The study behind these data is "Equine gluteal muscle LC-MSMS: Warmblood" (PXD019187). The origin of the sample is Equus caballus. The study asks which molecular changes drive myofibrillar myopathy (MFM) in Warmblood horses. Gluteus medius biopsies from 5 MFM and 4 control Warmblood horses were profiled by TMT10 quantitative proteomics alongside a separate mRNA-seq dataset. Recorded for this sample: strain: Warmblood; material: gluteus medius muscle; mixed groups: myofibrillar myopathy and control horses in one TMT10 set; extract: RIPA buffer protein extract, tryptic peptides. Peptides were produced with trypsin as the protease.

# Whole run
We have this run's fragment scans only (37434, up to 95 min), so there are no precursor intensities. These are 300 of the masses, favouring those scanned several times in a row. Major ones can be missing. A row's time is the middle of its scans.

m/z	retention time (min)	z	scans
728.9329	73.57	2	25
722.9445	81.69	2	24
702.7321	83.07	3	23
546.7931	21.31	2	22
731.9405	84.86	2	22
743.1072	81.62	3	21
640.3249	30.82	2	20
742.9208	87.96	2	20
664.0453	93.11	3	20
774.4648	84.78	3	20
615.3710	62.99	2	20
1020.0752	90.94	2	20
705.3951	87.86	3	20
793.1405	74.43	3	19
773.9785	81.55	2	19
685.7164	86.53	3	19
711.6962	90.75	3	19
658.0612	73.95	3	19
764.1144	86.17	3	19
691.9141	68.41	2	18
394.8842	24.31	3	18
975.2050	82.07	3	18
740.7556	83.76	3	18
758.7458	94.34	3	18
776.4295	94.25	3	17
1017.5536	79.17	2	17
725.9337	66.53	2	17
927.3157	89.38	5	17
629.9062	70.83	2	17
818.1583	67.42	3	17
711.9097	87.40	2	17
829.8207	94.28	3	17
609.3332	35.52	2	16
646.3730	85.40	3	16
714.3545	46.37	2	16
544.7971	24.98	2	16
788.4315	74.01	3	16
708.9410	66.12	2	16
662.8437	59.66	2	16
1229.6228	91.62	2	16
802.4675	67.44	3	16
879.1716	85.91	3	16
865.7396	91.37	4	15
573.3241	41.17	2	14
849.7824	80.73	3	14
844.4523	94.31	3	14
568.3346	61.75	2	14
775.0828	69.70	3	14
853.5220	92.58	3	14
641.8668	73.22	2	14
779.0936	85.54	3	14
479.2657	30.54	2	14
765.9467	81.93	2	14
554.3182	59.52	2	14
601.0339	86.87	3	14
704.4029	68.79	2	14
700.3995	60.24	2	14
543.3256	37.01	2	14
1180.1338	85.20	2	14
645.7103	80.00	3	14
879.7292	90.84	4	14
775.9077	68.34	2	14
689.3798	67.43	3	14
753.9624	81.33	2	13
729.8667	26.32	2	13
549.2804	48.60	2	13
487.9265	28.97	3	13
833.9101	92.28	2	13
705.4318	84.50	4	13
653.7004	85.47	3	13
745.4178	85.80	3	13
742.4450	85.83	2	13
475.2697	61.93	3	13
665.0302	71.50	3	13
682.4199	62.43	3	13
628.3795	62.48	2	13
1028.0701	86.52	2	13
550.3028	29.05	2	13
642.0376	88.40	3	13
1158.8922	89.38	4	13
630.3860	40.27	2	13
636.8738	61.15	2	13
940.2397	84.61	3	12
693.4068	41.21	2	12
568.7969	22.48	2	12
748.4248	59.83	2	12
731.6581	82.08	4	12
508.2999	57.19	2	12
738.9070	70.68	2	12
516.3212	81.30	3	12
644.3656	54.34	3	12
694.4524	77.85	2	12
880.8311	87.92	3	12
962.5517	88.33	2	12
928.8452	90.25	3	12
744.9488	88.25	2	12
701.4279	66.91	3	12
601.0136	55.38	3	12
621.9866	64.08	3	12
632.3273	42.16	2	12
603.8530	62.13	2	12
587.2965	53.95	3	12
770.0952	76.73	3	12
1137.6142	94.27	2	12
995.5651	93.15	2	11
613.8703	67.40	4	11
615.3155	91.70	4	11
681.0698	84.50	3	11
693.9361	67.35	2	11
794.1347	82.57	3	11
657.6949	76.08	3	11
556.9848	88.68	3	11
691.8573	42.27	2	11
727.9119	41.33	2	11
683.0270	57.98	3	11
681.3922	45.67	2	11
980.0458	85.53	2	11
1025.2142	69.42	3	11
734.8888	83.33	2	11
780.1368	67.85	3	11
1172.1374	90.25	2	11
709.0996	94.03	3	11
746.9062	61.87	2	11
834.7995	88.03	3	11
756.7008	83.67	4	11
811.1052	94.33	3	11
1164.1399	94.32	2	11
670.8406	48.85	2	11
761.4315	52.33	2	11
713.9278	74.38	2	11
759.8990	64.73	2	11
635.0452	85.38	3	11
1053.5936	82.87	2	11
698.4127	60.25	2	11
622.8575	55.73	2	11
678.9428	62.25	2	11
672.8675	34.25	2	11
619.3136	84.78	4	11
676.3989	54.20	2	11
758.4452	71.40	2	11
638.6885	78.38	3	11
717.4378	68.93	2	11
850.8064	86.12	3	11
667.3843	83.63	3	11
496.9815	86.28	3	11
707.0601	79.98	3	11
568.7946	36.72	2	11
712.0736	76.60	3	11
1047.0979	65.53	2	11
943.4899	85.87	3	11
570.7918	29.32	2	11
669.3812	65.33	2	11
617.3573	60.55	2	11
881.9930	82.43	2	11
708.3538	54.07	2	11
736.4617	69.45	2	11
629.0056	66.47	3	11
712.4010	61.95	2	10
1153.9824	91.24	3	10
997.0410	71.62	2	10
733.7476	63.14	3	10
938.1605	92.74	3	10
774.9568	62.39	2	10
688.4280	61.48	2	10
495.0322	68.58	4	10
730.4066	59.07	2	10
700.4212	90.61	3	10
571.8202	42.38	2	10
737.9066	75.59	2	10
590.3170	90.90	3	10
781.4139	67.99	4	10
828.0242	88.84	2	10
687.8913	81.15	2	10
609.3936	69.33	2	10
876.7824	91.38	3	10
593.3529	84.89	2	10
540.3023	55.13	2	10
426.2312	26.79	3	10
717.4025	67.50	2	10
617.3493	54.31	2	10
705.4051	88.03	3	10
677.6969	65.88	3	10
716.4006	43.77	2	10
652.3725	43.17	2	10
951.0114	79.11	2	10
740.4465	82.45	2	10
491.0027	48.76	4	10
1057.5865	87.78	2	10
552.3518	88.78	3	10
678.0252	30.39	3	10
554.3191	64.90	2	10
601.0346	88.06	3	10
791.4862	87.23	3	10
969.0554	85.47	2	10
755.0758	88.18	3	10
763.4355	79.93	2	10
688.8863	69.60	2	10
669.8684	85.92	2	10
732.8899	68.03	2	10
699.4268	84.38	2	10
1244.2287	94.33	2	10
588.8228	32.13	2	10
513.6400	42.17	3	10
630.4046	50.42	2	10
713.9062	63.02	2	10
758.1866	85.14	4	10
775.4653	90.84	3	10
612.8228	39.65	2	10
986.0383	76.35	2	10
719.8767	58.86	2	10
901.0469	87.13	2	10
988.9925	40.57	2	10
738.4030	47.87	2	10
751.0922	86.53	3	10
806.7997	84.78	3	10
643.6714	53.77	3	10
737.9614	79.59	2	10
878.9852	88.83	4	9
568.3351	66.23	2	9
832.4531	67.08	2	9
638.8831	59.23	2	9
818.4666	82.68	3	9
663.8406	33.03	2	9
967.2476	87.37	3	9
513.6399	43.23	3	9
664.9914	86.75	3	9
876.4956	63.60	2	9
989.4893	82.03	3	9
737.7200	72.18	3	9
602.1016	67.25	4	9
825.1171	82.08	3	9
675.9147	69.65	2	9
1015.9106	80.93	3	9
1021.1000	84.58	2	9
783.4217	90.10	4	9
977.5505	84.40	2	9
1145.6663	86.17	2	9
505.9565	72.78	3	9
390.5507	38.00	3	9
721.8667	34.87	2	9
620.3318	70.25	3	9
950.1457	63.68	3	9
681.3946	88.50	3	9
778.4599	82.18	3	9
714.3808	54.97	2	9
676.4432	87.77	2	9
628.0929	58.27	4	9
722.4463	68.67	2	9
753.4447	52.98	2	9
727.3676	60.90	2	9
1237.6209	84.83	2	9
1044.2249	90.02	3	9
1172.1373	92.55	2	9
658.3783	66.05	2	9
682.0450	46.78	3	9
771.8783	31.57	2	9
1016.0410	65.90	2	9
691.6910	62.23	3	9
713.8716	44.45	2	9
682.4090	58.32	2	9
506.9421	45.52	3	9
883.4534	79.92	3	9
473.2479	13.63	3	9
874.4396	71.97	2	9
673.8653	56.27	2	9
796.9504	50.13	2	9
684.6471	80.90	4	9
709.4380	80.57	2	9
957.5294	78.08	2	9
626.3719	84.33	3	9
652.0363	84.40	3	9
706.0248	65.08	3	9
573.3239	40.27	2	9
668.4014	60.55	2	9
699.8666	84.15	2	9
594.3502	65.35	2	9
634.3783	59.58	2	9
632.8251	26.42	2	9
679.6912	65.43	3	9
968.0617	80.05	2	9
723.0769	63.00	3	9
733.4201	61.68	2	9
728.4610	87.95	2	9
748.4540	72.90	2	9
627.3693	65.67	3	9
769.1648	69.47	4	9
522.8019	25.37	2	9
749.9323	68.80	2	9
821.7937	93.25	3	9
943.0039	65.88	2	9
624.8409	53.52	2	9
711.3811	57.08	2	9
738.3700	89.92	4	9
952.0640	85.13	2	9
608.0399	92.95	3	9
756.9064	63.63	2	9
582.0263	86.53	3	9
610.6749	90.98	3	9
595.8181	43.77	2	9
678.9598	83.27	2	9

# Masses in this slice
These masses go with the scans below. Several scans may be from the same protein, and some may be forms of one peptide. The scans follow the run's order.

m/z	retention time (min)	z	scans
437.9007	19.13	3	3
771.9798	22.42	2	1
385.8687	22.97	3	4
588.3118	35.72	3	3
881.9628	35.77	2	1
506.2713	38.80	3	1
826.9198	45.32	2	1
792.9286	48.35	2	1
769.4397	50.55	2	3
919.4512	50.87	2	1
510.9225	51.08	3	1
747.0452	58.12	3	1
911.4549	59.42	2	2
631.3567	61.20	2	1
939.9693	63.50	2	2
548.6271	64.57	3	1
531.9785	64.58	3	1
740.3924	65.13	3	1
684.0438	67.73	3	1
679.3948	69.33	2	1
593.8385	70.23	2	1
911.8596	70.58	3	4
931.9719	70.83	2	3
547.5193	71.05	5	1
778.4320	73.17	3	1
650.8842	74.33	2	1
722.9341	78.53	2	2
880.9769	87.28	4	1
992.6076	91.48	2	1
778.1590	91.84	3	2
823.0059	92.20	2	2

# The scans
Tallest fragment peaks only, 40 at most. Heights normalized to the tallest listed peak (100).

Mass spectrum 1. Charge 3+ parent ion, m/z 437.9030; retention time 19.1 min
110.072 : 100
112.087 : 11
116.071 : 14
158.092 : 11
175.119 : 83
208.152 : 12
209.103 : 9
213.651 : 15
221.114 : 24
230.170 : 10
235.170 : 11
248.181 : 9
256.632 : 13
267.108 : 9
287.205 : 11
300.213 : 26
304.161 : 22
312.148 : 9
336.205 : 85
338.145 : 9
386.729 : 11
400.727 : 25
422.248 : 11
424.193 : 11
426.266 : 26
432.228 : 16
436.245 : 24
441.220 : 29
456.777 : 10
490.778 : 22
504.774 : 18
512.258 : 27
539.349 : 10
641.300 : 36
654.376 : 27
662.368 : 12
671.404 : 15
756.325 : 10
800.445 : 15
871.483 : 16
Best candidate: (+229.16)-RGLDEAHER
Estimated probability: 0.98
Annotation: 110.072 = H immonium, 112.087 = R-17 immonium, 158.092 = y1-17, 175.119 = y1, 209.103 = internal-AH, 221.114 = y3^2, 230.170 = whole tag, 256.632 = y4^2, 267.108 = internal-HE, 304.161 = y2, 312.148 = y5-18^2, 336.205 = b4^2, 338.145 = internal-EAH, 400.727 = b5^2, 424.193 = y3-17, 426.266 = b2-17, 432.228 = precursor-17^3, 436.245 = b6^2, 441.220 = y3, 504.774 = b7^2, 512.258 = y4, 539.349 = b3-17, 641.300 = y5, 654.376 = b4-17, 671.404 = b4, 756.325 = y6, 800.445 = b5, 871.483 = b6

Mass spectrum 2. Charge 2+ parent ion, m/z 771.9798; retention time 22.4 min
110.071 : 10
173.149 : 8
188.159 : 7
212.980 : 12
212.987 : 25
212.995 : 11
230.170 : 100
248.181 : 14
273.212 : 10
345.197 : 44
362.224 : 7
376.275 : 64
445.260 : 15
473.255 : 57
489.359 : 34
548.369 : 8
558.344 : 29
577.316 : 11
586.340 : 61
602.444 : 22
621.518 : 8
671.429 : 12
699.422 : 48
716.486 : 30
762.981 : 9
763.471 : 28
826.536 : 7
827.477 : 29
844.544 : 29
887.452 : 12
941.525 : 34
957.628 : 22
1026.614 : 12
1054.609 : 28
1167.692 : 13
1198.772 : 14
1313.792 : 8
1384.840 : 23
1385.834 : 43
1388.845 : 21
Best candidate: (+229.16)-DQLIQNLLK(+229.16)
Estimated probability: 0.99
Annotation: 230.170 = whole tag, 345.197 = b1, 376.275 = y1, 445.260 = a2, 473.255 = b2, 489.359 = y2, 558.344 = a3, 586.340 = b3, 602.444 = y3, 671.429 = a4, 699.422 = b4, 716.486 = y4, 762.981 = precursor-18^2, 763.471 = precursor-17^2, 827.477 = b5, 844.544 = y5, 941.525 = b6, 957.628 = y6, 1026.614 = a7, 1054.609 = b7, 1167.692 = b8, 1198.772 = y8

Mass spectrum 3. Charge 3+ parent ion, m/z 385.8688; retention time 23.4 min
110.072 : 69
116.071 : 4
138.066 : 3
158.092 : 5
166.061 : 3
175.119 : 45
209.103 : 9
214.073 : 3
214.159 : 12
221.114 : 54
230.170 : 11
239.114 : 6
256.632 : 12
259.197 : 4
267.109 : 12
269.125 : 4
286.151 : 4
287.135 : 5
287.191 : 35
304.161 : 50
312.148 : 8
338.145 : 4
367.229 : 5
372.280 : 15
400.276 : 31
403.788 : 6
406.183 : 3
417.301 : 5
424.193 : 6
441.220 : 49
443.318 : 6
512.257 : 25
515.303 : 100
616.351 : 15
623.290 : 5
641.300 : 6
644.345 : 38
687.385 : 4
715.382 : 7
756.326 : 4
Relative to scan 1, the neutral mass is about 156.10 Da lighter. Recurring here: scan 1's y1, y2, y3, y3^2, y4, y4^2, y5 and y6. Shifted by that mass: that scan's b4 to 515.303 (b3 here), b5 to 644.345 (b4 here), b6 to 715.382 (b5 here).
Best candidate: (+229.16)-GLDEAHER
Estimated probability: 0.99
Annotation: 110.072 = H immonium, 158.092 = y1-17, 175.119 = y1, 209.103 = internal-AH, 221.114 = y3^2, 230.170 = whole tag, 239.114 = internal-HE-28, 256.632 = y4^2, 259.197 = a1, 267.109 = internal-HE, 286.151 = y2-18, 287.135 = y2-17, 287.191 = b1, 304.161 = y2, 312.148 = y5-18^2, 338.145 = internal-EAH, 372.280 = a2, 400.276 = b2, 424.193 = y3-17, 441.220 = y3, 512.257 = y4, 515.303 = b3, 616.351 = a4, 623.290 = y5-18, 641.300 = y5, 644.345 = b4, 687.385 = a5, 715.382 = b5, 756.326 = y6

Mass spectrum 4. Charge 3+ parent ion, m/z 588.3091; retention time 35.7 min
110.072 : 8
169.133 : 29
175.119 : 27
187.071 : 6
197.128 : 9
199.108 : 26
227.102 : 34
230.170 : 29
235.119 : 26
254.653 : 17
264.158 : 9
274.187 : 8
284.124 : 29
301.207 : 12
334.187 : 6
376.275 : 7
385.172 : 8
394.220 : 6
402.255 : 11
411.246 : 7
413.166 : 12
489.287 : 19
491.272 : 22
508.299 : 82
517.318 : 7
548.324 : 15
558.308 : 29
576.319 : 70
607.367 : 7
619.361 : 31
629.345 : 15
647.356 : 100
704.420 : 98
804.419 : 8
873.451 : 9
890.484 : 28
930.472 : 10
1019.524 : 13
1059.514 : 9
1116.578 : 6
Best candidate: (+229.16)-ATSSAPEGEPVPHVR
Estimated probability: 0.99
Annotation: 110.072 = H immonium, 169.133 = internal-PV-28, 175.119 = y1, 187.071 = internal-EG, 197.128 = internal-PV, 199.108 = internal-PE-28, 227.102 = internal-PE, 230.170 = whole tag, 235.119 = internal-PH, 254.653 = y4^2, 274.187 = y2, 284.124 = internal-PEG, 301.207 = b1, 334.187 = internal-VPH, 385.172 = internal-SAPE, 394.220 = y3-17, 402.255 = b2, 411.246 = y3, 413.166 = internal-PEGE, 489.287 = b3, 491.272 = y4-17, 508.299 = y4, 548.324 = a4, 558.308 = b4-18, 576.319 = b4, 607.367 = y5, 619.361 = a5, 629.345 = b5-18, 647.356 = b5, 704.420 = y6, 873.451 = b7, 890.484 = y8, 930.472 = b8, 1019.524 = y9, 1059.514 = b9, 1116.578 = y10

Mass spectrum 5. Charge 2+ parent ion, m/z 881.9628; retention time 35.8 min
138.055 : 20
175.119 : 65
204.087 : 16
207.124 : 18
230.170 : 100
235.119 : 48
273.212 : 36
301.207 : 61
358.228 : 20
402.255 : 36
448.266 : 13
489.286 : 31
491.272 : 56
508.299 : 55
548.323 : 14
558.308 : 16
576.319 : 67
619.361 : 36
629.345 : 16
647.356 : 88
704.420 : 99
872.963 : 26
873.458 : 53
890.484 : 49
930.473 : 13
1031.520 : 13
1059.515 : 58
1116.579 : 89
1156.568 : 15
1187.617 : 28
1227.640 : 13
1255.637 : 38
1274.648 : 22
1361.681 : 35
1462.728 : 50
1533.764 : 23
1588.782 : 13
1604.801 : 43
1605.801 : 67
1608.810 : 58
Same neutral mass as scan 4, in a different charge state and at about the same time. Recurring here: that scan's b7, b8, b9, y1, y4, y6, y8 and y10.
Best candidate: (+229.16)-ATSSAPEGEPVPHVR
Estimated probability: 0.99
Annotation: 175.119 = y1, 207.124 = internal-PH-28, 230.170 = whole tag, 235.119 = internal-PH, 273.212 = a1, 301.207 = b1, 402.255 = b2, 489.286 = b3, 491.272 = y4-17, 508.299 = y4, 548.323 = a4, 558.308 = b4-18, 576.319 = b4, 619.361 = a5, 629.345 = b5-18, 647.356 = b5, 704.420 = y6, 872.963 = precursor-18^2, 873.458 = b7, 890.484 = y8, 930.473 = b8, 1031.520 = a9, 1059.515 = b9, 1116.579 = y10, 1156.568 = b10, 1187.617 = y11, 1227.640 = a11, 1255.637 = b11, 1274.648 = y12, 1361.681 = y13, 1462.728 = y14

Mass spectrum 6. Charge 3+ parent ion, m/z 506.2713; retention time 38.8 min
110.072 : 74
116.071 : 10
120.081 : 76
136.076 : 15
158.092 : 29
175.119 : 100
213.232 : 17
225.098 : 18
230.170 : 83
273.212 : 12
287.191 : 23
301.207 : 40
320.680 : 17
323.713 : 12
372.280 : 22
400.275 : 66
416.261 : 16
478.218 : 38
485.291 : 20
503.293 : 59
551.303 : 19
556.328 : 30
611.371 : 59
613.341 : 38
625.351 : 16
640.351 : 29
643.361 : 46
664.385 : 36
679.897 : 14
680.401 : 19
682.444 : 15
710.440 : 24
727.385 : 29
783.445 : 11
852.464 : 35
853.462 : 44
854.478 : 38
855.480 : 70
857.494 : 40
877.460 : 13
Best candidate: (+229.16)-APSASFSHSAGLR
Estimated probability: 0.99
Annotation: 110.072 = H immonium, 120.081 = F immonium, 158.092 = y1-17, 175.119 = y1, 225.098 = internal-SH, 230.170 = whole tag, 273.212 = a1, 301.207 = b1, 320.680 = y6^2, 416.261 = y4, 485.291 = b3, 503.293 = y5, 556.328 = b4, 625.351 = b5-18, 640.351 = y6, 643.361 = b5, 727.385 = y7, 877.460 = b7

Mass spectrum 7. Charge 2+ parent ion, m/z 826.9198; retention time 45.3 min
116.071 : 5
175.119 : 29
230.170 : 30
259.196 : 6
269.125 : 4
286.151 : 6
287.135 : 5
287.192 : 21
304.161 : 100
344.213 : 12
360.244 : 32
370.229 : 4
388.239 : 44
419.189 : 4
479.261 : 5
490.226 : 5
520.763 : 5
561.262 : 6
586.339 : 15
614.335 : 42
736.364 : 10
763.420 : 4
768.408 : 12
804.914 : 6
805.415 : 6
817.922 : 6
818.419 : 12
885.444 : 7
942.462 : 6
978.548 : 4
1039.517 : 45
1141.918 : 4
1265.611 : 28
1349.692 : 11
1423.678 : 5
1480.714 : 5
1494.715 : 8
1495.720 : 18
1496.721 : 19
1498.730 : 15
Best candidate: (+229.16)-GTPEPGPLNAADER
Estimated probability: 0.99
Annotation: 175.119 = y1, 230.170 = whole tag, 259.196 = a1, 286.151 = y2-18, 287.135 = y2-17, 287.192 = b1, 304.161 = y2, 360.244 = a2, 370.229 = b2-18, 388.239 = b2, 419.189 = y3, 479.261 = internal-PGPLN, 490.226 = y4, 561.262 = y5, 586.339 = a4, 614.335 = b4, 768.408 = b6, 817.922 = precursor-18^2, 818.419 = precursor-17^2, 885.444 = y8, 942.462 = y9, 978.548 = b8, 1039.517 = y10, 1265.611 = y12, 1349.692 = b12

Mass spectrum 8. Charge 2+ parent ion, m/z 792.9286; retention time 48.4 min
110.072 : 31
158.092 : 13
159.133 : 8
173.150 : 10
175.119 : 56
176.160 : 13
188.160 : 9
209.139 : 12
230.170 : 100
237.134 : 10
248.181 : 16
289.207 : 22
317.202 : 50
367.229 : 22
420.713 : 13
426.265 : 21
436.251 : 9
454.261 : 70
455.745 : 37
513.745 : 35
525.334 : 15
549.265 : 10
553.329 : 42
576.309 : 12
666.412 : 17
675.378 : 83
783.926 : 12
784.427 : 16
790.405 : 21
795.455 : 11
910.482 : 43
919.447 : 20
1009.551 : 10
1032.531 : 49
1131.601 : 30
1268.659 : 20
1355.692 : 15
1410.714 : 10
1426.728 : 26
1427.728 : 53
Best candidate: (+229.16)-SHVLEDVSQSVR
Estimated probability: 0.99
Annotation: 110.072 = H immonium, 158.092 = y1-17, 175.119 = y1, 209.139 = internal-HV-28, 230.170 = whole tag, 237.134 = internal-HV, 289.207 = a1, 317.202 = b1, 426.265 = a2, 436.251 = b2-18, 454.261 = b2, 455.745 = b6^2, 525.334 = a3, 553.329 = b3, 576.309 = y5, 666.412 = b4, 675.378 = y6, 783.926 = precursor-18^2, 784.427 = precursor-18^2 isotope, 790.405 = y7, 795.455 = b5, 910.482 = b6, 919.447 = y8, 1009.551 = b7, 1032.531 = y9, 1131.601 = y10, 1268.659 = y11

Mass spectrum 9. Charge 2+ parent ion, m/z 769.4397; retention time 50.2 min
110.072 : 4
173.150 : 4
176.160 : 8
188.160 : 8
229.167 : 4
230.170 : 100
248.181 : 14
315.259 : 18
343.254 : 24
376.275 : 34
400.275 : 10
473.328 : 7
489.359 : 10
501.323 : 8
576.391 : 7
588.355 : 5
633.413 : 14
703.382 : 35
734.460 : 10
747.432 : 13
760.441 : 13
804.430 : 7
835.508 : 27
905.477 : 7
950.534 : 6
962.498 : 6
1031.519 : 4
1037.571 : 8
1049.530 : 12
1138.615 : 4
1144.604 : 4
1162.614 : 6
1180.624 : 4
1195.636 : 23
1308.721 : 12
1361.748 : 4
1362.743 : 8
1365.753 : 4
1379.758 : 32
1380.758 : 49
Best candidate: (+229.16)-LGTSDTTGSLK(+229.16)
Estimated probability: 0.99
Annotation: 230.170 = whole tag, 315.259 = a1, 343.254 = b1, 376.275 = y1, 400.275 = b2, 473.328 = a3, 489.359 = y2, 501.323 = b3, 576.391 = y3, 588.355 = b4, 633.413 = y4, 703.382 = b5, 734.460 = y5, 760.441 = precursor-18^2, 804.430 = b6, 835.508 = y6, 905.477 = b7, 950.534 = y7, 962.498 = b8, 1031.519 = b9-18, 1037.571 = y8, 1049.530 = b9, 1138.615 = y9, 1144.604 = b10-18, 1162.614 = b10, 1195.636 = y10

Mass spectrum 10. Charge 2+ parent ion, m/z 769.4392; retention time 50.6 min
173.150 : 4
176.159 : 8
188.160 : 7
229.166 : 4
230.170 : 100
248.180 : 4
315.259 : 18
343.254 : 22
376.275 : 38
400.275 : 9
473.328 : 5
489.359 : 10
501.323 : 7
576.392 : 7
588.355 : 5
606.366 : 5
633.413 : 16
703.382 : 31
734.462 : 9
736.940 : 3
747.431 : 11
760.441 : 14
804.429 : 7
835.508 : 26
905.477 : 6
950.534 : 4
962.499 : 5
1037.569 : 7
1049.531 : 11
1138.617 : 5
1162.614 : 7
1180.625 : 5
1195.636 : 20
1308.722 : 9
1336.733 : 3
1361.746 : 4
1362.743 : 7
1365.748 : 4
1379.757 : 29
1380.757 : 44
Same precursor as scan 9 and at about the same time. The peaks in common include scan 9's y3, y4, y5, y6, y7, y8, y9 and y10.
Best candidate: (+229.16)-LGTSDTTGSLK(+229.16)
Estimated probability: 0.99
Annotation: 230.170 = whole tag, 315.259 = a1, 343.254 = b1, 376.275 = y1, 400.275 = b2, 473.328 = a3, 489.359 = y2, 501.323 = b3, 576.392 = y3, 588.355 = b4, 633.413 = y4, 703.382 = b5, 734.462 = y5, 760.441 = precursor-18^2, 804.429 = b6, 835.508 = y6, 905.477 = b7, 950.534 = y7, 962.499 = b8, 1037.569 = y8, 1049.531 = b9, 1138.617 = y9, 1162.614 = b10, 1195.636 = y10

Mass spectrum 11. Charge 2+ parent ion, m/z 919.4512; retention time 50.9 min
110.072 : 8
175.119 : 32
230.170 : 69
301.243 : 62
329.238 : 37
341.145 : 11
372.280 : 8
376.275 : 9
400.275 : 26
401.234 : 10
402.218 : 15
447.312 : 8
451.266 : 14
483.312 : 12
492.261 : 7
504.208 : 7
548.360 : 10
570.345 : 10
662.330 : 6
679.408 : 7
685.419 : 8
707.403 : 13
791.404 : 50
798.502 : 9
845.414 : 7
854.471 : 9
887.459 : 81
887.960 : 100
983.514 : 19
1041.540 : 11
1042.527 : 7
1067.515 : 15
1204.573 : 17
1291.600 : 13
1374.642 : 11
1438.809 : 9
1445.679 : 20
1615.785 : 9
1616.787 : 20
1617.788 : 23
Best candidate: (+229.16)-VAM(+15.99)SHFEPNEYIR
Estimated probability: 0.99
Annotation: 110.072 = H immonium, 175.119 = y1, 230.170 = whole tag, 301.243 = a1, 329.238 = b1, 341.145 = internal-EPN, 372.280 = a2, 400.275 = b2, 451.266 = y3, 483.312 = b3-64, 504.208 = internal-PNEY, 570.345 = b4-64, 707.403 = b5-64, 791.404 = y6, 854.471 = b6-64, 887.459 = precursor-64^2, 887.960 = precursor-64^2 isotope, 983.514 = b7-64, 1067.515 = y8, 1204.573 = y9, 1291.600 = y10, 1374.642 = y11-64, 1445.679 = y12-64

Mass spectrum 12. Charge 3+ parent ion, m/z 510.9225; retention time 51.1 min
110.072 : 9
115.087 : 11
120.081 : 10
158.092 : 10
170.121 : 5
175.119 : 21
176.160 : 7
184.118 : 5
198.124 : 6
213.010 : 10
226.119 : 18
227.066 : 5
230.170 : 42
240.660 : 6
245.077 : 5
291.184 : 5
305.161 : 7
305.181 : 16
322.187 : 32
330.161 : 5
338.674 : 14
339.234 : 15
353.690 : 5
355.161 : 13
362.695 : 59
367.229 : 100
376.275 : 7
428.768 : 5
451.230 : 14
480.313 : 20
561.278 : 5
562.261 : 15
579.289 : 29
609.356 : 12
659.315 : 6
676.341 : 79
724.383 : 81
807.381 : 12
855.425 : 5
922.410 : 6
Best candidate: (+229.16)-HIEDMPQEFR
Estimated probability: 0.99
Annotation: 110.072 = H immonium, 120.081 = F immonium, 158.092 = y1-17, 175.119 = y1, 184.118 = b1^2, 226.119 = y3^2, 227.066 = internal-ED-18, 230.170 = whole tag, 240.660 = b2^2, 245.077 = internal-ED, 305.161 = y2-17, 305.181 = b3^2, 322.187 = y2, 330.161 = y5-17^2, 338.674 = y5^2, 339.234 = a1, 353.690 = b4-18^2, 355.161 = internal-PQE, 362.695 = b4^2, 367.229 = b1, 451.230 = y3, 480.313 = b2, 561.278 = y4-18, 562.261 = y4-17, 579.289 = y4, 609.356 = b3, 659.315 = y5-17, 676.341 = y5, 724.383 = b4, 807.381 = y6, 855.425 = b5, 922.410 = y7

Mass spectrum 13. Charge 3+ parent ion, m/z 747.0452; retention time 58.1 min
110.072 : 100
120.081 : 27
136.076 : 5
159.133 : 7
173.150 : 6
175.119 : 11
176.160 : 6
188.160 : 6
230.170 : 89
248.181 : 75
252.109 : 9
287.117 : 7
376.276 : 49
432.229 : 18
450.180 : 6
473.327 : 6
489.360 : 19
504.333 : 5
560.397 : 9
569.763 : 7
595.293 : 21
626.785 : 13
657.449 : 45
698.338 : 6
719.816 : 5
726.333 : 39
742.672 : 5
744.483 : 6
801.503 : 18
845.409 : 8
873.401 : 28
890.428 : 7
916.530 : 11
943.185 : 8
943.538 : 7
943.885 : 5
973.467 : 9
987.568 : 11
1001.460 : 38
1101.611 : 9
Best candidate: (+229.16)-SDYMFQHNADGSPALK(+229.16)
Estimated probability: 0.99
Annotation: 110.072 = H immonium, 120.081 = F immonium, 136.076 = Y immonium, 230.170 = whole tag, 252.109 = internal-HN, 376.276 = y1, 432.229 = b2, 489.360 = y2, 560.397 = y3, 569.763 = b7^2, 595.293 = b3, 626.785 = b8^2, 657.449 = y4, 698.338 = a4, 719.816 = b10^2, 726.333 = b4, 744.483 = y5, 801.503 = y6, 845.409 = a5, 873.401 = b5, 916.530 = y7, 973.467 = a6, 987.568 = y8, 1001.460 = b6, 1101.611 = y9

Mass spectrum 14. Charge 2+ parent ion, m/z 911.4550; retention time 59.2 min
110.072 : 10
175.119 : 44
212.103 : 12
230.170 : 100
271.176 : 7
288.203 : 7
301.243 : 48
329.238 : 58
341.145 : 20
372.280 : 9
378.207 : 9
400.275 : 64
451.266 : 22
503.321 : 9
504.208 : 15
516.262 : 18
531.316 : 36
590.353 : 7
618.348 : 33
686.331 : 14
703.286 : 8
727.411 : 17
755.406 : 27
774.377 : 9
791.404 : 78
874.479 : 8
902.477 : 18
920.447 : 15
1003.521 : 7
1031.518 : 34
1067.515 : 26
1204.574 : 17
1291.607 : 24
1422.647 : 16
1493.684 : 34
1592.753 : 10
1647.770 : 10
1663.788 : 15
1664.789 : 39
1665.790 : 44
Relative to scan 11, the neutral mass is about 15.99 Da lighter. The peaks in common include that scan's b1, b2, y1, y3, y6, y8, y9 and y10.
Best candidate: (+229.16)-VAMSHFEPNEYIR
Estimated probability: 0.99
Annotation: 110.072 = H immonium, 175.119 = y1, 212.103 = internal-PN, 230.170 = whole tag, 271.176 = y2-17, 288.203 = y2, 301.243 = a1, 329.238 = b1, 341.145 = internal-EPN, 372.280 = a2, 400.275 = b2, 451.266 = y3, 503.321 = a3, 504.208 = internal-PNEY, 516.262 = b7^2, 531.316 = b3, 590.353 = a4, 618.348 = b4, 686.331 = b10^2, 727.411 = a5, 755.406 = b5, 774.377 = y6-17, 791.404 = y6, 874.479 = a6, 902.477 = b6, 920.447 = y7, 1003.521 = a7, 1031.518 = b7, 1067.515 = y8, 1204.574 = y9, 1291.607 = y10, 1422.647 = y11, 1493.684 = y12

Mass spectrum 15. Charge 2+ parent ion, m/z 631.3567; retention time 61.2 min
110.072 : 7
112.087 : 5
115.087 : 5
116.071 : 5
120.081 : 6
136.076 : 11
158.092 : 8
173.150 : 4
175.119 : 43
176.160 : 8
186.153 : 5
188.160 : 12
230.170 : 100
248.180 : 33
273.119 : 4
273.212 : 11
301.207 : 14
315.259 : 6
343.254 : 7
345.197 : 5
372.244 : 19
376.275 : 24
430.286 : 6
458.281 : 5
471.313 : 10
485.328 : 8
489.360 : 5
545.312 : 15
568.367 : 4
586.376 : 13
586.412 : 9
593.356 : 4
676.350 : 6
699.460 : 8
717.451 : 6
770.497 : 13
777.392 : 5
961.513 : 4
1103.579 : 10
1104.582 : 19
Best candidate: (+229.16)-AALTLAMADR
Estimated probability: 0.99
Annotation: 112.087 = R-17 immonium, 158.092 = y1-17, 175.119 = y1, 230.170 = whole tag, 273.119 = y2-17, 273.212 = a1, 301.207 = b1, 372.244 = b2, 485.328 = b3, 568.367 = b4-18, 586.376 = b4, 676.350 = y6, 699.460 = b5, 770.497 = b6, 777.392 = y7, 961.513 = y9

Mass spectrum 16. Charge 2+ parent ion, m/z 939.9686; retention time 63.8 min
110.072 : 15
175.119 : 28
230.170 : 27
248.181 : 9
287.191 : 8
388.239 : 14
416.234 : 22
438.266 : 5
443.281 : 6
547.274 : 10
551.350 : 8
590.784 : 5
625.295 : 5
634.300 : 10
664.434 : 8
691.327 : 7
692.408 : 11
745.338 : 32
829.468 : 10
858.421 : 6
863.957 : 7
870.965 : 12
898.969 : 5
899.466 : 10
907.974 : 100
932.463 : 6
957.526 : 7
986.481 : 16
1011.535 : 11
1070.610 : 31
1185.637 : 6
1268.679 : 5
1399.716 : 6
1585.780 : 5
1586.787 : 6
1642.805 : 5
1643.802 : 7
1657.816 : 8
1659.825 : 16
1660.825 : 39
Best candidate: (+229.16)-GEMM(+15.99)DLQHGSLFLR
Estimated probability: 0.95
Annotation: 110.072 = H immonium, 175.119 = y1, 230.170 = whole tag, 287.191 = b1, 388.239 = a2, 416.234 = b2, 547.274 = b3, 692.408 = y6, 745.338 = b5-64, 829.468 = y7, 858.421 = b6-64, 907.974 = precursor-64^2, 957.526 = y8, 986.481 = b7-64, 1070.610 = y9, 1185.637 = y10, 1268.679 = y11-64, 1399.716 = y12-64

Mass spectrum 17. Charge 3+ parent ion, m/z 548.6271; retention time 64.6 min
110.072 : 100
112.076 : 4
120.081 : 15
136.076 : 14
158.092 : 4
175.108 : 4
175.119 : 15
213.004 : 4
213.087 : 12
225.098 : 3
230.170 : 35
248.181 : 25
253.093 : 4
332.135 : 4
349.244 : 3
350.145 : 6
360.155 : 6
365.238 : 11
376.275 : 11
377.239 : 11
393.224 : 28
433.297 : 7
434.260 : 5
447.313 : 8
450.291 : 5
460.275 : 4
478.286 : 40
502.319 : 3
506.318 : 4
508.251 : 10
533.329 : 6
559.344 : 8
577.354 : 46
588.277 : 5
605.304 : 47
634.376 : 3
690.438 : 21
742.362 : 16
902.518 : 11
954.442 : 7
Best candidate: (+229.16)-FTVIPDHPDFAR
Estimated probability: 0.99
Annotation: 110.072 = H immonium, 120.081 = F immonium, 158.092 = y1-17, 175.119 = y1, 213.087 = internal-PD, 225.098 = internal-DH-28, 230.170 = whole tag, 253.093 = internal-DH, 349.244 = a1, 350.145 = internal-PDH, 360.155 = internal-PDF, 377.239 = b1, 393.224 = y3, 450.291 = a2, 460.275 = b2-18, 478.286 = b2, 508.251 = y4, 559.344 = b3-18, 577.354 = b3, 588.277 = y5-17, 605.304 = y5, 690.438 = b4, 742.362 = y6, 902.518 = b6, 954.442 = y8

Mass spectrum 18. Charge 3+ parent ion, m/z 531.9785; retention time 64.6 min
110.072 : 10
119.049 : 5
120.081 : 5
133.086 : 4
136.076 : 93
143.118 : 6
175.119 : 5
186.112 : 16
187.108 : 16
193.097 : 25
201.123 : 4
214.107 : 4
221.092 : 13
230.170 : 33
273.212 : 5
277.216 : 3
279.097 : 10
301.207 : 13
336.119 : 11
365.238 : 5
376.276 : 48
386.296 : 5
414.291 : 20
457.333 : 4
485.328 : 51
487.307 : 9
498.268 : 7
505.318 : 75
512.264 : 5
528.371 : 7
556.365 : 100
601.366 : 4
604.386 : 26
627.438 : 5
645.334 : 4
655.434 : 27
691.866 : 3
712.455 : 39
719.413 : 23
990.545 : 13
Best candidate: (+229.16)-ALAAVGYDVEK(+229.16)
Estimated probability: 0.99
Annotation: 136.076 = Y immonium, 193.097 = internal-GY-28, 221.092 = internal-GY, 230.170 = whole tag, 273.212 = a1, 279.097 = internal-YD, 301.207 = b1, 336.119 = internal-GYD, 376.276 = y1, 386.296 = a2, 414.291 = b2, 457.333 = a3, 485.328 = b3, 487.307 = y2-18, 505.318 = y2, 528.371 = a4, 556.365 = b4, 604.386 = y3, 627.438 = a5, 655.434 = b5, 712.455 = b6, 719.413 = y4, 990.545 = b8

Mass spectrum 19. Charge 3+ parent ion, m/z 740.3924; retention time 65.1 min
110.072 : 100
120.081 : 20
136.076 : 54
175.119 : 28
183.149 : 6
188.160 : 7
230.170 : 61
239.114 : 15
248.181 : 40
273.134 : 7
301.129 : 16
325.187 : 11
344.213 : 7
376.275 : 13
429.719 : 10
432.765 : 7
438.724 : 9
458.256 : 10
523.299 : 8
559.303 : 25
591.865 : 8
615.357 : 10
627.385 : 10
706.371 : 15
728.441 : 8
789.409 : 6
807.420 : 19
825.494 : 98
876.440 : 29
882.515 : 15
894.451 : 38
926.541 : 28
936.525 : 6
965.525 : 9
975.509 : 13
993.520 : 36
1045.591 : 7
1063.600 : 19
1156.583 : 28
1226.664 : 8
Best candidate: (+229.16)-NNTFTSVYHTPLNLNVR
Estimated probability: 0.99
Annotation: 110.072 = H immonium, 120.081 = F immonium, 136.076 = Y immonium, 175.119 = y1, 230.170 = whole tag, 239.114 = internal-HT, 273.134 = internal-YH-28, 301.129 = internal-YH, 325.187 = internal-PLN, 344.213 = b1, 458.256 = b2, 523.299 = y9-18^2, 559.303 = b3, 615.357 = y5, 706.371 = b4, 728.441 = y6, 789.409 = b5-18, 807.420 = b5, 825.494 = y7, 876.440 = b6-18, 894.451 = b6, 926.541 = y8, 965.525 = a7, 975.509 = b7-18, 993.520 = b7, 1045.591 = y9-18, 1063.600 = y9, 1156.583 = b8, 1226.664 = y10

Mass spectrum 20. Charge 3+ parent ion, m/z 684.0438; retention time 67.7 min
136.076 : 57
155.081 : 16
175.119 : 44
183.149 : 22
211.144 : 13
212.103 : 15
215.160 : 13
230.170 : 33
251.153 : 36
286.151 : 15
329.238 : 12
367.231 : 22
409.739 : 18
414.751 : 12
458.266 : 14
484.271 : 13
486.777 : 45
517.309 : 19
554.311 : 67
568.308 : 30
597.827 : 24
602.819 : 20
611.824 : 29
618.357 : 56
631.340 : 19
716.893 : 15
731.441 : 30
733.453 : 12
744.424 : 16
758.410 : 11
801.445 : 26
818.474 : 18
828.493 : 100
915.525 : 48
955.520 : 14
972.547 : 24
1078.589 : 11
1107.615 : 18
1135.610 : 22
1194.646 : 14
Best candidate: (+229.16)-RDFLGPGYSPLTTIQR
Estimated probability: 0.99
Annotation: 136.076 = Y immonium, 155.081 = internal-GP, 175.119 = y1, 183.149 = internal-PL-28, 211.144 = internal-PL, 212.103 = internal-GPG, 230.170 = whole tag, 251.153 = b2^2, 286.151 = y2-17, 409.739 = b5^2, 414.751 = y7^2, 458.266 = b6^2, 484.271 = b2-17, 486.777 = b7^2, 517.309 = y4, 568.308 = b8^2, 602.819 = b9-18^2, 611.824 = b9^2, 618.357 = y5, 631.340 = b3-17, 716.893 = b11^2, 731.441 = y6, 744.424 = b4-17, 758.410 = b12-18^2, 801.445 = b5-17, 818.474 = b5, 828.493 = y7, 915.525 = b6, 955.520 = b7-17, 972.547 = b7, 1078.589 = y9, 1107.615 = a8, 1135.610 = b8

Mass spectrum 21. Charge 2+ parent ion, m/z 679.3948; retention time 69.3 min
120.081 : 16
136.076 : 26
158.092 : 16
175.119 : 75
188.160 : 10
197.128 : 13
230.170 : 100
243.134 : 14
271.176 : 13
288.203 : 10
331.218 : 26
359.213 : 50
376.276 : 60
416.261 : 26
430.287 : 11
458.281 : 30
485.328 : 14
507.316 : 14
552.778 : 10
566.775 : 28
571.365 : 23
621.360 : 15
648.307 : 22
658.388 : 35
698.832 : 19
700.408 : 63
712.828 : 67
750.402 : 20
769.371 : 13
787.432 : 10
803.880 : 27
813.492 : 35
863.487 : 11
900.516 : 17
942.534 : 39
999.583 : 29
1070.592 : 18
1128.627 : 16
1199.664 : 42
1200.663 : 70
Best candidate: (+229.16)-EVLELEQLR
Estimated probability: 0.99
Annotation: 158.092 = y1-17, 175.119 = y1, 230.170 = whole tag, 243.134 = internal-LE, 271.176 = y2-17, 288.203 = y2, 331.218 = a1, 359.213 = b1, 416.261 = y3, 430.287 = a2, 458.281 = b2, 571.365 = b3, 658.388 = y5, 700.408 = b4, 787.432 = y6, 813.492 = b5, 900.516 = y7, 942.534 = b6, 999.583 = y8, 1070.592 = b7

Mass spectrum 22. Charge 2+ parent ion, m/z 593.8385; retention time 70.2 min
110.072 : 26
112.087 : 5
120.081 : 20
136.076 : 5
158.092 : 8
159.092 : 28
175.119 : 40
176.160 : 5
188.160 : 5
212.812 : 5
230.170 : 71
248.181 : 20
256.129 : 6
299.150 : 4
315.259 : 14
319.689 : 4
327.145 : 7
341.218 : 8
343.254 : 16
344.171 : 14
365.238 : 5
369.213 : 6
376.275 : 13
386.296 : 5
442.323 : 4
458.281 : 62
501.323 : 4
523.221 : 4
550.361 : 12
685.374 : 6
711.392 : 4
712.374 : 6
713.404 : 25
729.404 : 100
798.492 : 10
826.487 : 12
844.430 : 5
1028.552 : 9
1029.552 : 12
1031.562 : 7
Best candidate: (+229.16)-IDPTGIWR
Estimated probability: 0.99
Annotation: 112.087 = R-17 immonium, 158.092 = y1-17, 159.092 = W immonium, 175.119 = y1, 230.170 = whole tag, 256.129 = internal-PTG, 315.259 = a1, 343.254 = b1, 344.171 = y2-17, 369.213 = internal-PTGI, 458.281 = b2, 711.392 = y6-18, 712.374 = y6-17, 713.404 = b5, 729.404 = y6, 798.492 = a6, 826.487 = b6, 844.430 = y7

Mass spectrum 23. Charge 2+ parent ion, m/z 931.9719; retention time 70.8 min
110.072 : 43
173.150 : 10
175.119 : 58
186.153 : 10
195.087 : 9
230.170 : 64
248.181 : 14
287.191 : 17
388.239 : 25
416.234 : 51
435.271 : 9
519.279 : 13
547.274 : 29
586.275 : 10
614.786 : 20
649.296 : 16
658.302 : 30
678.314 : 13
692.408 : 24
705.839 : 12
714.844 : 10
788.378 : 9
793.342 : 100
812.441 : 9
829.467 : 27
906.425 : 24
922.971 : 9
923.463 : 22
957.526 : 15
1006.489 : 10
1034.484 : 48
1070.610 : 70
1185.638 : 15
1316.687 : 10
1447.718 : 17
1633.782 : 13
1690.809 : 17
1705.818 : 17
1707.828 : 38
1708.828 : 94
Compared with scan 16, this peptide measures about 15.99 Da lighter. Shared peaks include that scan's b2, b3, y1, y6, y7, y8, y9 and y10.
Best candidate: (+229.16)-GEMMDLQHGSLFLR
Estimated probability: 0.99
Annotation: 110.072 = H immonium, 175.119 = y1, 195.087 = internal-HG, 230.170 = whole tag, 287.191 = b1, 388.239 = a2, 416.234 = b2, 435.271 = y3, 519.279 = a3, 547.274 = b3, 586.275 = b8^2, 614.786 = b9^2, 649.296 = b10-18^2, 658.302 = b10^2, 678.314 = b4, 692.408 = y6, 705.839 = b11-18^2, 714.844 = b11^2, 788.378 = b12^2, 793.342 = b5, 812.441 = y7-17, 829.467 = y7, 906.425 = b6, 922.971 = precursor-18^2, 923.463 = precursor-17^2, 957.526 = y8, 1006.489 = a7, 1034.484 = b7, 1070.610 = y9, 1185.638 = y10, 1316.687 = y11, 1447.718 = y12

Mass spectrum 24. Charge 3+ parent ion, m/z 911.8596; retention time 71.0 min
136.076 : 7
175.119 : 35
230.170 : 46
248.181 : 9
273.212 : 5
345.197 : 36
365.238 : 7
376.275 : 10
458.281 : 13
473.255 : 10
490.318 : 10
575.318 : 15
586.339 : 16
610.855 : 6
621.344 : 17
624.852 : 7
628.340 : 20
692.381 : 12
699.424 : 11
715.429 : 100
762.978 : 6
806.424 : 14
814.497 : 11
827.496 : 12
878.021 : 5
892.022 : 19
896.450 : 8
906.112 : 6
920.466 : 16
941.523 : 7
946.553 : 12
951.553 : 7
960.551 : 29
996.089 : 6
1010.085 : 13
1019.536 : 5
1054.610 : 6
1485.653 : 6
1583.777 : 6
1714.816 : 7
Relative to scan 2, the neutral mass is about 1190.61 Da heavier. Recurring here: that scan's b1, b2, b3, b4, b6, b7 and y1.
Best candidate: (+229.16)-DQLIQNLLK(+229.16)EEHVPQNK(+229.16)
Estimated probability: 0.99
Annotation: 230.170 = whole tag, 345.197 = b1, 376.275 = y1, 473.255 = b2, 490.318 = y2, 586.339 = b3, 699.424 = b4, 715.429 = y4, 762.978 = b9^2, 814.497 = y5, 892.022 = b11^2, 941.523 = b6, 951.553 = y6, 960.551 = b12^2, 1010.085 = b13^2, 1054.610 = b7

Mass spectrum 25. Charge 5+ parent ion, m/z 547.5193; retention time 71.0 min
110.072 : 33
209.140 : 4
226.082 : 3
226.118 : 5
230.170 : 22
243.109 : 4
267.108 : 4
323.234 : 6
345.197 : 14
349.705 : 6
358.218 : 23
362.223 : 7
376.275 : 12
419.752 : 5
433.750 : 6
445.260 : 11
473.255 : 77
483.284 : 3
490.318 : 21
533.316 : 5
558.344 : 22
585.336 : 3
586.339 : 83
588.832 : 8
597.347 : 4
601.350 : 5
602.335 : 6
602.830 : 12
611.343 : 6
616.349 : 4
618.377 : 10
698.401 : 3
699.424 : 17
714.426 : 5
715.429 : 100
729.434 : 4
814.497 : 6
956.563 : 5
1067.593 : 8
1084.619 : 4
Same neutral mass as scan 24, at another charge and at about the same time. The peaks in common include scan 24's b1, b2, b3, b4, y1, y2, y4 and y5.
Best candidate: (+229.16)-DQLIQNLLK(+229.16)EEHVPQNK(+229.16)
Estimated probability: 0.99
Annotation: 110.072 = H immonium, 226.118 = internal-PQ, 230.170 = whole tag, 243.109 = internal-QN, 267.108 = internal-EH, 345.197 = b1, 349.705 = y4-17^2, 358.218 = y4^2, 376.275 = y1, 445.260 = a2, 473.255 = b2, 490.318 = y2, 558.344 = a3, 586.339 = b3, 601.350 = y3-17, 616.349 = internal-K(+229.16)EE, 618.377 = y3, 698.401 = y4-17, 699.424 = b4, 715.429 = y4, 729.434 = internal-LK(+229.16)EE, 814.497 = y5

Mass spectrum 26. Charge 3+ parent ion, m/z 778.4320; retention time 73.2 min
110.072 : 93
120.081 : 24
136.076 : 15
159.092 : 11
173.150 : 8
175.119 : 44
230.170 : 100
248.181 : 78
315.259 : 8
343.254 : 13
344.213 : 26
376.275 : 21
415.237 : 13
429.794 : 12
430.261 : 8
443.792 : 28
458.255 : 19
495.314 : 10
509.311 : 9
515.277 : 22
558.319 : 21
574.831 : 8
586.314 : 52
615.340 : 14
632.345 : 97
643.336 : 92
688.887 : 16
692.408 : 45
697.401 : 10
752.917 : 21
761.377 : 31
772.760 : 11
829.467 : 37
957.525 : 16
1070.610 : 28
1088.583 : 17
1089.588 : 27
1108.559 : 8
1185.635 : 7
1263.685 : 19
Relative to scan 23, the neutral mass is about 470.34 Da heavier. Shared peaks include scan 23's y1, y6, y7, y8, y9 and y10. Shifted by that mass: scan 23's b5 to 1263.685 (b7 here).
Best candidate: (+229.16)-LK(+229.16)GEMMDLQHGSLFLR
Estimated probability: 0.99
Annotation: 110.072 = H immonium, 120.081 = F immonium, 175.119 = y1, 230.170 = whole tag, 315.259 = a1, 343.254 = b1, 415.237 = y7^2, 443.792 = b4^2, 509.311 = b5^2, 574.831 = b6^2, 632.345 = b7^2, 688.887 = b8^2, 692.408 = y6, 752.917 = b9^2, 772.760 = precursor-17^3, 829.467 = y7, 957.525 = y8, 1070.610 = y9, 1185.635 = y10, 1263.685 = b7

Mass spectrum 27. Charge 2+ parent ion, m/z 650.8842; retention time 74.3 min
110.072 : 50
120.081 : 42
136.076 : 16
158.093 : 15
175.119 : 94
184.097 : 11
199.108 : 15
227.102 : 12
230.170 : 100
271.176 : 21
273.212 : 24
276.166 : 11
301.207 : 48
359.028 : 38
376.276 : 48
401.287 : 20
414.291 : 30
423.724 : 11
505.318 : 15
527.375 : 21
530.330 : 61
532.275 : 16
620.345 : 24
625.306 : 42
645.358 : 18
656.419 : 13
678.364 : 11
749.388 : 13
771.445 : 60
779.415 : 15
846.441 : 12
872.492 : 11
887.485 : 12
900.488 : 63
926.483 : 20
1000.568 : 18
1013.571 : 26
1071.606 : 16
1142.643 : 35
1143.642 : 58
Best candidate: (+229.16)-ALLEDELLR
Estimated probability: 0.99
Annotation: 158.093 = y1-17, 175.119 = y1, 230.170 = whole tag, 271.176 = y2-17, 273.212 = a1, 301.207 = b1, 401.287 = y3, 414.291 = b2, 527.375 = b3, 530.330 = y4, 645.358 = y5, 656.419 = b4, 771.445 = b5, 872.492 = a6, 887.485 = y7, 900.488 = b6, 1000.568 = y8, 1013.571 = b7

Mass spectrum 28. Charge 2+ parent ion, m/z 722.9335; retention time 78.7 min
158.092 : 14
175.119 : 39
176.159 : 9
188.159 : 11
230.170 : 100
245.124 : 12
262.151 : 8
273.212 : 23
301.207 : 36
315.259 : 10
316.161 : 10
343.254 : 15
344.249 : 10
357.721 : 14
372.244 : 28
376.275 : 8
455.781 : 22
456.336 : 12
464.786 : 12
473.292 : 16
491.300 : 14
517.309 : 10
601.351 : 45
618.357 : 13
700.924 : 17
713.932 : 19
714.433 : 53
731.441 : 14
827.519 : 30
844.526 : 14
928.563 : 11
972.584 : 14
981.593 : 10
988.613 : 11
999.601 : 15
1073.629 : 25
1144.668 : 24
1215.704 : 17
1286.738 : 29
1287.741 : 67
Best candidate: (+229.16)-AATQLLTALASR
Estimated probability: 0.99
Annotation: 158.092 = y1-17, 175.119 = y1, 230.170 = whole tag, 245.124 = y2-17, 262.151 = y2, 273.212 = a1, 301.207 = b1, 316.161 = y3-17, 344.249 = a2, 372.244 = b2, 473.292 = b3, 517.309 = y5, 601.351 = b4, 618.357 = y6, 713.932 = precursor-18^2, 714.433 = b5, 731.441 = y7, 827.519 = b6, 844.526 = y8, 928.563 = b7, 972.584 = y9, 981.593 = b8-18, 999.601 = b8, 1073.629 = y10, 1144.668 = y11

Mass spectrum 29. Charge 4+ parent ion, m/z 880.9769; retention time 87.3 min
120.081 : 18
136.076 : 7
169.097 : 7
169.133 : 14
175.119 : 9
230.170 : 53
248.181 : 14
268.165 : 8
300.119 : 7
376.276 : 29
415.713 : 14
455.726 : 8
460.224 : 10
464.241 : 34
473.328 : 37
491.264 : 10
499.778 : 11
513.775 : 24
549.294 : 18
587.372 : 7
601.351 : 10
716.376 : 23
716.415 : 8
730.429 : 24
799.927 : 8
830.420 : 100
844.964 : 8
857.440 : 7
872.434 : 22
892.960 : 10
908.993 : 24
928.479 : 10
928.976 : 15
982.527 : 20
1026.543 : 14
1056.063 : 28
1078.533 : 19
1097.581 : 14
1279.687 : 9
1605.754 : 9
Best candidate: (+229.16)-GNSLDNPVAVTIFFGANDSALK(+229.16)DENPK(+229.16)
Estimated probability: 0.99
Annotation: 120.081 = F immonium, 230.170 = whole tag, 268.165 = internal-PVA, 376.276 = y1, 473.328 = y2, 587.372 = y3, 601.351 = b4, 716.376 = b5, 716.415 = y4, 730.429 = y9^2, 830.420 = b6, 844.964 = y11^2, 908.993 = y13^2, 982.527 = y14^2, 1026.543 = b8, 1056.063 = y15^2, 1097.581 = b9, 1279.687 = b11-18

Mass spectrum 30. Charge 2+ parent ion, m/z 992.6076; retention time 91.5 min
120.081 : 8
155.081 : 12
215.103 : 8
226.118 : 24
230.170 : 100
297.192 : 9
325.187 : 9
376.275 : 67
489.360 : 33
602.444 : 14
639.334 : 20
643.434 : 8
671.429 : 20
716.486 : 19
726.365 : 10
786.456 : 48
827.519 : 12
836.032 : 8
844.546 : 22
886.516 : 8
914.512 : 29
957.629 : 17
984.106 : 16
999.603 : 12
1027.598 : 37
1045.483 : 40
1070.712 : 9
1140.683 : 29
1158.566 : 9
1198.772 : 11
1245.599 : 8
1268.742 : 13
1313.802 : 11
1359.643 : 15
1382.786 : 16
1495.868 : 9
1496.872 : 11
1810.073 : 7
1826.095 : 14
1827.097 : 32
Against scan 2, the neutral mass is about 441.26 Da heavier. The peaks in common include scan 2's y1, y2, y3, y4, y5, y6 and y8. Moved by the same mass: scan 2's b1 to 786.456 (b5 here), b2 to 914.512 (b6 here), b3 to 1027.598 (b7 here), b4 to 1140.683 (b8 here), b5 to 1268.742 (b9 here).
Best candidate: (+42.01)-ATVK(+229.16)DQLIQNLLK(+229.16)
Estimated probability: 0.99
Annotation: 215.103 = b2, 230.170 = whole tag, 376.275 = y1, 489.360 = y2, 602.444 = y3, 643.434 = a4, 671.429 = b4, 716.486 = y4, 786.456 = b5, 827.519 = y5-17, 836.032 = y10^2, 844.546 = y5, 886.516 = a6, 914.512 = b6, 957.629 = y6, 984.106 = precursor-17^2, 999.603 = a7, 1027.598 = b7, 1070.712 = y7, 1140.683 = b8, 1198.772 = y8, 1268.742 = b9, 1313.802 = y9, 1382.786 = b10, 1495.868 = b11, 1496.872 = b11 isotope

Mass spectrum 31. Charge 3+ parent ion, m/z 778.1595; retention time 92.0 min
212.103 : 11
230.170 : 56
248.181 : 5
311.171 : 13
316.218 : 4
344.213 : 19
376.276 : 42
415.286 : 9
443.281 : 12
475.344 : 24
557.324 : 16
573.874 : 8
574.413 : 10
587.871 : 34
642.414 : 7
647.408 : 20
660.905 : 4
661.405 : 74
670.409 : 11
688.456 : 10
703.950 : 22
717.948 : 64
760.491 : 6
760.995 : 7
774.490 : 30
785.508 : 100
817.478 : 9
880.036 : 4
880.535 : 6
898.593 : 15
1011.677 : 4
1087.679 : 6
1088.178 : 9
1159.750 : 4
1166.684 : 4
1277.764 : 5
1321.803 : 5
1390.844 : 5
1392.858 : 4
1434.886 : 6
Best candidate: (+229.16)-NVNIFK(+229.16)FIIPNVVK(+229.16)
Estimated probability: 0.99
Annotation: 212.103 = internal-PN, 230.170 = whole tag, 311.171 = internal-PNV, 316.218 = a1, 344.213 = b1, 376.276 = y1, 415.286 = a2, 443.281 = b2, 475.344 = y2, 557.324 = b3, 574.413 = y3, 587.871 = b6^2, 642.414 = a4, 661.405 = b7^2, 670.409 = b4, 688.456 = y4, 717.948 = b8^2, 774.490 = b9^2, 785.508 = y5, 817.478 = b5, 880.036 = b11^2, 880.535 = b11^2 isotope, 898.593 = y6, 1011.677 = y7, 1321.803 = b7, 1434.886 = b8

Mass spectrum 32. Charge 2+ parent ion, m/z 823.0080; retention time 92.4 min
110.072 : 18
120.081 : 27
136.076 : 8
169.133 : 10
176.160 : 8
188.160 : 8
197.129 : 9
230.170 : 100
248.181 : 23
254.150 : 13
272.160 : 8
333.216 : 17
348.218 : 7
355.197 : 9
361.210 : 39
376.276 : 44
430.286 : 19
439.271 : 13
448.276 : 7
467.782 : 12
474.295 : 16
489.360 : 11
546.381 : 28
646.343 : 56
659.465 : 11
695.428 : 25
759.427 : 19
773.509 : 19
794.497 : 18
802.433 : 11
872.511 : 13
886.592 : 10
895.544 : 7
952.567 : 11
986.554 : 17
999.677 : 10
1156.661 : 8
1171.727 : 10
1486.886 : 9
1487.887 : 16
Best candidate: (+229.16)-MIGDIINLGLK(+229.16)
Estimated probability: 0.99
Annotation: 230.170 = whole tag, 333.216 = a1, 361.210 = b1, 376.276 = y1, 474.295 = b2, 489.360 = y2, 546.381 = y3, 646.343 = b4, 659.465 = y4, 759.427 = b5, 773.509 = y5, 872.511 = b6, 886.592 = y6, 986.554 = b7, 999.677 = y7, 1156.661 = b9, 1171.727 = y9

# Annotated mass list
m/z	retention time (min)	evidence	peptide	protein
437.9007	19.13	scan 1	(+229.16)-RGLDEAHER	SYNM
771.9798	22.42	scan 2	(+229.16)-DQLIQNLLK(+229.16)	LDHA
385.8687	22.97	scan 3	(+229.16)-GLDEAHER	SYNM
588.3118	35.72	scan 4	(+229.16)-ATSSAPEGEPVPHVR	AIFM1
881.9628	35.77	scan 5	(+229.16)-ATSSAPEGEPVPHVR	AIFM1
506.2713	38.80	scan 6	(+229.16)-APSASFSHSAGLR	SYNM
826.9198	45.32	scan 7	(+229.16)-GTPEPGPLNAADER	DNPEP
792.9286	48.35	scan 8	(+229.16)-SHVLEDVSQSVR	SYNM
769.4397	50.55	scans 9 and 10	(+229.16)-LGTSDTTGSLK(+229.16)	SYNM
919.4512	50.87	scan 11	(+229.16)-VAM(+15.99)SHFEPNEYIR	ACO2
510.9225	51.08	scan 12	(+229.16)-HIEDMPQEFR	SYNM
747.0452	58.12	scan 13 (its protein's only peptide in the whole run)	(+229.16)-SDYMFQHNADGSPALK(+229.16)	GSS (rests on one peptide)
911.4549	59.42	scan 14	(+229.16)-VAMSHFEPNEYIR	ACO2
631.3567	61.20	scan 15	(+229.16)-AALTLAMADR	SYNM
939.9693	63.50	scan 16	(+229.16)-GEMM(+15.99)DLQHGSLFLR	LDHA
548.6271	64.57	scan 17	(+229.16)-FTVIPDHPDFAR	NRAP
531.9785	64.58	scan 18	(+229.16)-ALAAVGYDVEK(+229.16)	H1-2
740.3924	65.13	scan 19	(+229.16)-NNTFTSVYHTPLNLNVR	NRAP
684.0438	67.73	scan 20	(+229.16)-RDFLGPGYSPLTTIQR	SYNM
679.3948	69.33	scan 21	(+229.16)-EVLELEQLR	SYNM
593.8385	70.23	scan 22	(+229.16)-IDPTGIWR	SYNM
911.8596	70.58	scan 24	(+229.16)-DQLIQNLLK(+229.16)EEHVPQNK(+229.16)	LDHA
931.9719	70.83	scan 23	(+229.16)-GEMMDLQHGSLFLR	LDHA
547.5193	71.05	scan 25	(+229.16)-DQLIQNLLK(+229.16)EEHVPQNK(+229.16)	LDHA
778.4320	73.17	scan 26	(+229.16)-LK(+229.16)GEMMDLQHGSLFLR	LDHA
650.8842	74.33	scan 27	(+229.16)-ALLEDELLR	SYNM
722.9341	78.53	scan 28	(+229.16)-AATQLLTALASR	FBXL8
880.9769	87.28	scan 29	(+229.16)-GNSLDNPVAVTIFFGANDSALK(+229.16)DENPK(+229.16)	IAH1
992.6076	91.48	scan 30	(+42.01)-ATVK(+229.16)DQLIQNLLK(+229.16)	LDHA
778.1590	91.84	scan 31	(+229.16)-NVNIFK(+229.16)FIIPNVVK(+229.16)	LDHA
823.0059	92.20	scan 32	(+229.16)-MIGDIINLGLK(+229.16)	SYNM

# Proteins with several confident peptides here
- Scans 1, 3, 6, 8, 9, 10, 12, 15, 20, 21, 22, 27 and 32: 12 peptides of Synemin (SYNM, A0A9L0S1K2). These scans cover residues 142-150, 240-257, 281-290, 329-338, 363-375, 394-409, 619-629, 725-735, 1112-1123 and 1127-1134 of its 1568 residues.
- Scans 2, 16, 23, 24, 25, 26, 30 and 31: 6 peptides of L-lactate dehydrogenase (LDHA, A0A9L0S7B8). These scans cover residues 96-116, 152-167 and 207-220 of its 426 residues.
- Scans 17 and 19: 2 peptides of Nebulin-related-anchoring protein (NRAP, A0A3Q2HEC4). These scans cover residues 61-77 and 1486-1497 of its 1725 residues.